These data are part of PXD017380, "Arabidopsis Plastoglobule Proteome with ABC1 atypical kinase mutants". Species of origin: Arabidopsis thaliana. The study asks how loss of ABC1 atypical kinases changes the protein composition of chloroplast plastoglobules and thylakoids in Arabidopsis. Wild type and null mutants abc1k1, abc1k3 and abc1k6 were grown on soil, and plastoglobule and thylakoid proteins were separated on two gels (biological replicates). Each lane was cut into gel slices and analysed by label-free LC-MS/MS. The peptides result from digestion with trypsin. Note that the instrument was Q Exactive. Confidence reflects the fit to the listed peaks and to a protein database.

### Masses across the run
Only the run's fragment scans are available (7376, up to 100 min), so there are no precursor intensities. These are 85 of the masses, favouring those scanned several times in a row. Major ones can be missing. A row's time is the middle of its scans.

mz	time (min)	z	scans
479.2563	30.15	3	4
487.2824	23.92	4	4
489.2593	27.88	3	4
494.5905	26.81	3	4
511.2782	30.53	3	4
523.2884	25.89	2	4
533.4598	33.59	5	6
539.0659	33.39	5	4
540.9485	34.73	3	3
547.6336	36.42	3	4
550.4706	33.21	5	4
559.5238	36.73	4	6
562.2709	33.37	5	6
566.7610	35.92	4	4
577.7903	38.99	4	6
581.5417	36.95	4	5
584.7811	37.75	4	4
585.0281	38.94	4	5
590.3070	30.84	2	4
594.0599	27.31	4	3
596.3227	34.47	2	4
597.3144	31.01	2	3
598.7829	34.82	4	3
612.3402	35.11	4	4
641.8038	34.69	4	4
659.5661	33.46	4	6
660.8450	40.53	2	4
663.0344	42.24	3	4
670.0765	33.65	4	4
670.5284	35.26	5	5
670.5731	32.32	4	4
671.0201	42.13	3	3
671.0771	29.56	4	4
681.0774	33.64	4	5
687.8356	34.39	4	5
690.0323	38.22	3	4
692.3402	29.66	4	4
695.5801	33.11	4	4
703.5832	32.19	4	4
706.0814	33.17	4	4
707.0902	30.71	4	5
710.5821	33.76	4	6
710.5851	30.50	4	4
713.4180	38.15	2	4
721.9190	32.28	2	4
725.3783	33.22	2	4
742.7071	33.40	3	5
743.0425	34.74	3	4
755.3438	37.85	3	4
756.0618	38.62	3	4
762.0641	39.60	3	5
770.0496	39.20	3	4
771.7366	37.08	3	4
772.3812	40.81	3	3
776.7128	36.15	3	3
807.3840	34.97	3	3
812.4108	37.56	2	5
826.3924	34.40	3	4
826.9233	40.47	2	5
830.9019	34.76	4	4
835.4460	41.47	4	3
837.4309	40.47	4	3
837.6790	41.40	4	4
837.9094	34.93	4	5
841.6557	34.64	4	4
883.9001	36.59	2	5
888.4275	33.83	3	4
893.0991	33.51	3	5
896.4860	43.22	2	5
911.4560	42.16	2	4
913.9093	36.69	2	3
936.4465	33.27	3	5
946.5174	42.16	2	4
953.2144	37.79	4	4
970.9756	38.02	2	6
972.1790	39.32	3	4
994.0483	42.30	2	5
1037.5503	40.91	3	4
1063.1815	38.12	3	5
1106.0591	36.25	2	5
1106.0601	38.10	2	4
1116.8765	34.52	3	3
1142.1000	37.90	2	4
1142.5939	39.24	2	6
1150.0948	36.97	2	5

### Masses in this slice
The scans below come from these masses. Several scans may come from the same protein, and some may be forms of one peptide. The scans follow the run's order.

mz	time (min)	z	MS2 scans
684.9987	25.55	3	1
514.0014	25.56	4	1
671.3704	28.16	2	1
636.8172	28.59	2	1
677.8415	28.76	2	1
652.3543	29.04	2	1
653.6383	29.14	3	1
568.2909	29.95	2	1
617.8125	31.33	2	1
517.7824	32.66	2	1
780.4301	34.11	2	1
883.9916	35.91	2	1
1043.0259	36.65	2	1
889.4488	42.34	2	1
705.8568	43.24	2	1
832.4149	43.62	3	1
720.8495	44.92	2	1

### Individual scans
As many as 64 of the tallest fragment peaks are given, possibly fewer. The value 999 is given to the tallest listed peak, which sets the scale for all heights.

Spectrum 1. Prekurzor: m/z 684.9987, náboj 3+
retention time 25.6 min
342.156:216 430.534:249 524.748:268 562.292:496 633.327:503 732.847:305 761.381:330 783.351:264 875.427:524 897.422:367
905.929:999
Labelled peaks: 562.292 y6, 633.327 y7, 761.381 y8, 875.427 y9, 905.929 y17++, 897.422 y17-NH3++
Hits:
1. LEFEAHHNSINQAGSDGVK (confidence 90%)

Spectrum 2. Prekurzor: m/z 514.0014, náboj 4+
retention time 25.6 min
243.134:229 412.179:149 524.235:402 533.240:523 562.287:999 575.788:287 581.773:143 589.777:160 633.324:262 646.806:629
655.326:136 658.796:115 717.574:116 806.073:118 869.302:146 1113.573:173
Labelled peaks: 562.287 y6, 633.324 y7, 243.134 b2, 533.240 b9++, 589.777 b10++, 646.806 b11++, 524.235 b9-H2O++
Hits:
1. LEFEAHHNSINQAGSDGVK (confidence 90%)

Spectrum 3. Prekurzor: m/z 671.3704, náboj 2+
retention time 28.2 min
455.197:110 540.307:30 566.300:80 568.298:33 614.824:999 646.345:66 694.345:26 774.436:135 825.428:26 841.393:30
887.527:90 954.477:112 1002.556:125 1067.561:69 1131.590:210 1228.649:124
Labelled peaks: 646.345 y5, 774.436 y6, 887.527 y7, 1002.556 y8, 1131.590 y9, 566.300 y9++, 1228.649 y10, 614.824 y10++, 568.298 b5, 825.428 b7, 954.477 b8, 1067.561 b9, 540.307 a5
Hits:
1. LPEDIKEEIQK (confidence 99%)

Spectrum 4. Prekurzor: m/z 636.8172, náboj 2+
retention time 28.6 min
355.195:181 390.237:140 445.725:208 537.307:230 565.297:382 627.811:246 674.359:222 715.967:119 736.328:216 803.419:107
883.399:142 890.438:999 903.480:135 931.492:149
Labelled peaks: 390.237 y4, 537.307 y5, 674.359 y6, 890.438 y8, 445.725 y8++, 736.328 b7, 883.399 b8, 627.811 parent-H2O++
Hits:
1. [Gln->pyro-Glu]-QTAVDTHFATAK (confidence 90%)

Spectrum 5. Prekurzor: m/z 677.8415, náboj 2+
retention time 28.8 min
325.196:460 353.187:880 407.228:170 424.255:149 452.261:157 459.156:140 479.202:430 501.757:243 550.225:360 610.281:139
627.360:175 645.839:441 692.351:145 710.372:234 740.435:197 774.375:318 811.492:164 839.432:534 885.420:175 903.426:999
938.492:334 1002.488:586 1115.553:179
Labelled peaks: 407.228 y3, 774.375 y6, 903.426 y7, 1002.488 y8, 501.757 y8++, 353.187 b3, 885.420 y7-H2O, 938.492 y8-CH4SO, 645.839 parent-CH4SO++
Hits:
1. [Gln->pyro-Glu]-QQIVETEHLM[Oxidation]K (confidence 90%)

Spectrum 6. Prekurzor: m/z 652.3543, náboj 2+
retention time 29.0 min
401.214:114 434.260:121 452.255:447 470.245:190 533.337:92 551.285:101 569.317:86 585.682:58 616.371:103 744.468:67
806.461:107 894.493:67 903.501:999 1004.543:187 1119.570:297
Labelled peaks: 434.260 y4, 533.337 y5, 903.501 y8, 452.255 y8++, 1004.543 y9, 1119.570 y10, 551.285 y10-H2O++, 470.245 int. PC[Propionamide]VV
Hits:
1. LADTPC[Propionamide]VVVTSK (confidence 40%)
2. another sequence or form (confidence 60%)

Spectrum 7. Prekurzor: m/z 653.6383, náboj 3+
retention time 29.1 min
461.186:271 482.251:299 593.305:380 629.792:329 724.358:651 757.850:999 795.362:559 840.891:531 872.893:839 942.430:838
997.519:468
Labelled peaks: 593.305 y5, 795.362 y7, 942.430 y8, 757.850 y13++, 872.893 y15++, 840.891 y15-CH4SO++
Hits:
1. LTTEEEDKAFSDM[Oxidation]VAEK (confidence 90%)

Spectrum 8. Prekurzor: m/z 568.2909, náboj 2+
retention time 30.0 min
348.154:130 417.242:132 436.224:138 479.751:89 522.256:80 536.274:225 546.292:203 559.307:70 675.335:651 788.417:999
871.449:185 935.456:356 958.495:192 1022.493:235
Labelled peaks: 417.242 y3, 546.292 y4, 675.335 y5, 788.417 y6, 935.456 y7, 1022.493 y8, 348.154 b3, 958.495 y8-CH4SO
Hits:
1. LSM[Oxidation]LEEIER (confidence 99%)

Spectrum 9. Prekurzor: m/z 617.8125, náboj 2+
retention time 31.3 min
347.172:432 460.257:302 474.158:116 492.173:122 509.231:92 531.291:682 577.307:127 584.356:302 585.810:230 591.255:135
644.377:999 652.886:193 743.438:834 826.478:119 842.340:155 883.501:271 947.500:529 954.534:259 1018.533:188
Labelled peaks: 347.172 y3, 460.257 y4, 531.291 y5, 644.377 y6, 743.438 y7, 947.500 y9, 1018.533 y10, 492.173 b5, 591.255 b6, 826.478 y8-CH4SO, 883.501 y9-CH4SO, 474.158 b5-H2O, 585.810 parent-CH4SO++
Hits:
1. TDAGM[Oxidation]VLAIGDR (confidence 99%)

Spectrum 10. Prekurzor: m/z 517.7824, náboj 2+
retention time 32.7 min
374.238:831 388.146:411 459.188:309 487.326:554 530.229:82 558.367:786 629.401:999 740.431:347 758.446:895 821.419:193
Labelled peaks: 374.238 y4, 487.326 y5, 558.367 y6, 629.401 y7, 758.446 y8, 740.431 y8-H2O, 459.188 b4-H2O, 530.229 b5-H2O
Hits:
1. EFEAAIGGLK (confidence 99%)

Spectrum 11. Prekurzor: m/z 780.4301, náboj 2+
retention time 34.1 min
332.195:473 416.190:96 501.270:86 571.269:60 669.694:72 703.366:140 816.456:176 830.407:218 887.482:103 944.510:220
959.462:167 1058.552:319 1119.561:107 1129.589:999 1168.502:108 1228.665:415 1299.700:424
Labelled peaks: 703.366 y6, 816.456 y7, 887.482 y8, 944.510 y9, 1058.552 y10, 1129.589 y11, 1228.665 y12, 1299.700 y13, 332.195 b3
Hits:
1. FIAVANGAINEDVVK (confidence 99%)

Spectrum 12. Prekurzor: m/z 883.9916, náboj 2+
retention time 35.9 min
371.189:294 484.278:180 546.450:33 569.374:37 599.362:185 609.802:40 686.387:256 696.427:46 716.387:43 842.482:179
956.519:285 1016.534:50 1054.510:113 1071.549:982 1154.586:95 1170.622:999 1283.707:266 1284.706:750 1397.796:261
Labelled peaks: 599.362 y5, 686.387 y6, 842.482 y8, 956.519 y9, 1071.549 y10, 1170.622 y11, 1283.707 y12, 371.189 b3, 484.278 b4, 696.427 b6, 1054.510 y10-NH3
Hits:
1. LEQLLVDNGVSPEVVR (confidence 99%)

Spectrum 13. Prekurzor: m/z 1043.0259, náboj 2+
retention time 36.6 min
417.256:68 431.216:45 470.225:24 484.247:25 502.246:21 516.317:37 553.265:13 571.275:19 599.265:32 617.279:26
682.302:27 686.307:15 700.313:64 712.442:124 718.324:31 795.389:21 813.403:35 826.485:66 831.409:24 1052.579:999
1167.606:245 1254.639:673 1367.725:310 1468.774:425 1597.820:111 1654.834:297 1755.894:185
Labelled peaks: 516.317 y4, 712.442 y6, 826.485 y7, 1052.579 y9, 1167.606 y10, 1254.639 y11, 1367.725 y12, 1468.774 y13, 1597.820 y14, 1654.834 y15, 1755.894 y16, 431.216 b4, 617.279 b6, 718.324 b7, 831.409 b8, 470.225 b5-H2O, 599.265 b6-H2O, 700.313 b7-H2O, 813.403 b8-H2O
Hits:
1. DTITGETLSDPENPVVLER (confidence 99%)

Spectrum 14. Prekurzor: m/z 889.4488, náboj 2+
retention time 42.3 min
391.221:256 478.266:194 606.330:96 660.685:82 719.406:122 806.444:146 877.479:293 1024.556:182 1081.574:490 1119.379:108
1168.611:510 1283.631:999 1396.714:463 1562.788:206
Labelled peaks: 478.266 y4, 606.330 y5, 719.406 y6, 806.444 y7, 877.479 y8, 1024.556 y9, 1081.574 y10, 1168.611 y11, 1283.631 y12, 1396.714 y13
Hits:
1. AFYLDSGFASLQSPFK (confidence 99%)

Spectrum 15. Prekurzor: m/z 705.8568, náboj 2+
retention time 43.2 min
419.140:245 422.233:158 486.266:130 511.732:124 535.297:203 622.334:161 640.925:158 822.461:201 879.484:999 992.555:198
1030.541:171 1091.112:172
Labelled peaks: 622.334 y6, 822.461 y8, 879.484 y9, 992.555 y10, 419.140 b3
Hits:
1. [Acetyl]-MMNLGSLSLSTSK (confidence 90%)

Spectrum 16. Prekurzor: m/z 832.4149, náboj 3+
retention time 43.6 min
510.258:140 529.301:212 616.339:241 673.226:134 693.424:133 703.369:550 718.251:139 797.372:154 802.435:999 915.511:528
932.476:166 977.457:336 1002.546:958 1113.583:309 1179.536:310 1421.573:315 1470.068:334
Labelled peaks: 529.301 y5, 616.339 y6, 703.369 y7, 802.435 y8, 915.511 y9, 1002.546 y10, 977.457 b8, 1179.536 b10, 1113.583 y11-NH3
Hits:
1. LTQQEFTEMAWQSIVSSPDVAK (confidence 90%)

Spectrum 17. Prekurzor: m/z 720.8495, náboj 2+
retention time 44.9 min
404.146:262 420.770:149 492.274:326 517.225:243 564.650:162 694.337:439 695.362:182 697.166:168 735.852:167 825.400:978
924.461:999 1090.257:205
Labelled peaks: 825.400 y7, 924.461 y8, 404.146 b3, 517.225 b4
Hits:
1. [Gln->pyro-Glu]-QEYIVMSDGLFR (confidence 90%)

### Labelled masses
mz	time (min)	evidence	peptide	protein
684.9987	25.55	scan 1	LEFEAHHNSINQAGSDGVK	TSA1
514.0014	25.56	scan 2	LEFEAHHNSINQAGSDGVK	TSA1
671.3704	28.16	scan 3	LPEDIKEEIQK	DPE2
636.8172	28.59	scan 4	[Gln->pyro-Glu]-QTAVDTHFATAK	TSA1
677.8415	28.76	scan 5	[Gln->pyro-Glu]-QQIVETEHLM[Oxidation]K	CLPB3
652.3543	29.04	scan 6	LADTPC[Propionamide]VVVTSK (only a guess)	HSP90-7, if the peptide is right
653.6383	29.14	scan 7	LTTEEEDKAFSDM[Oxidation]VAEK	RD29A
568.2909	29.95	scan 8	LSM[Oxidation]LEEIER	TSA1
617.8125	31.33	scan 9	TDAGM[Oxidation]VLAIGDR	EDD1
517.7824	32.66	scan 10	EFEAAIGGLK	TSA1
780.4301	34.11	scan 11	FIAVANGAINEDVVK	EDD1
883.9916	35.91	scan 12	LEQLLVDNGVSPEVVR	EDD1
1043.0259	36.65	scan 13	DTITGETLSDPENPVVLER	CPEFG
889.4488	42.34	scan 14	AFYLDSGFASLQSPFK	At4g33500
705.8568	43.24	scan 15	[Acetyl]-MMNLGSLSLSTSK	DPE2
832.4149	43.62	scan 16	LTQQEFTEMAWQSIVSSPDVAK	CLPB3
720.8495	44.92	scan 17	[Gln->pyro-Glu]-QEYIVMSDGLFR	DPE2

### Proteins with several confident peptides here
- Scans 1, 2, 4, 8 and 10: 4 peptides of TSK-associating protein 1 (TSA1, F4ICX9). These scans cover residues 110-128, 259-267, 421-430 and 658-669 of its 759 residues.
- Scans 3, 15 and 17: 3 peptides of 4-alpha-glucanotransferase DPE2 (DPE2, Q8RXD9). These scans cover residues 1-13, 253-264 and 351-361 of its 955 residues.
- Scans 5 and 16: 2 peptides of Chaperone protein ClpB3, chloroplastic (CLPB3, Q9LF37). These scans cover residues 77-98 and 102-112 of its 968 residues.
- Scans 9, 11 and 12: 3 peptides of Glycine--tRNA ligase, chloroplastic/mitochondrial 2 (EDD1, Q8L785). These scans cover residues 679-693, 826-837 and 911-926 of its 1067 residues.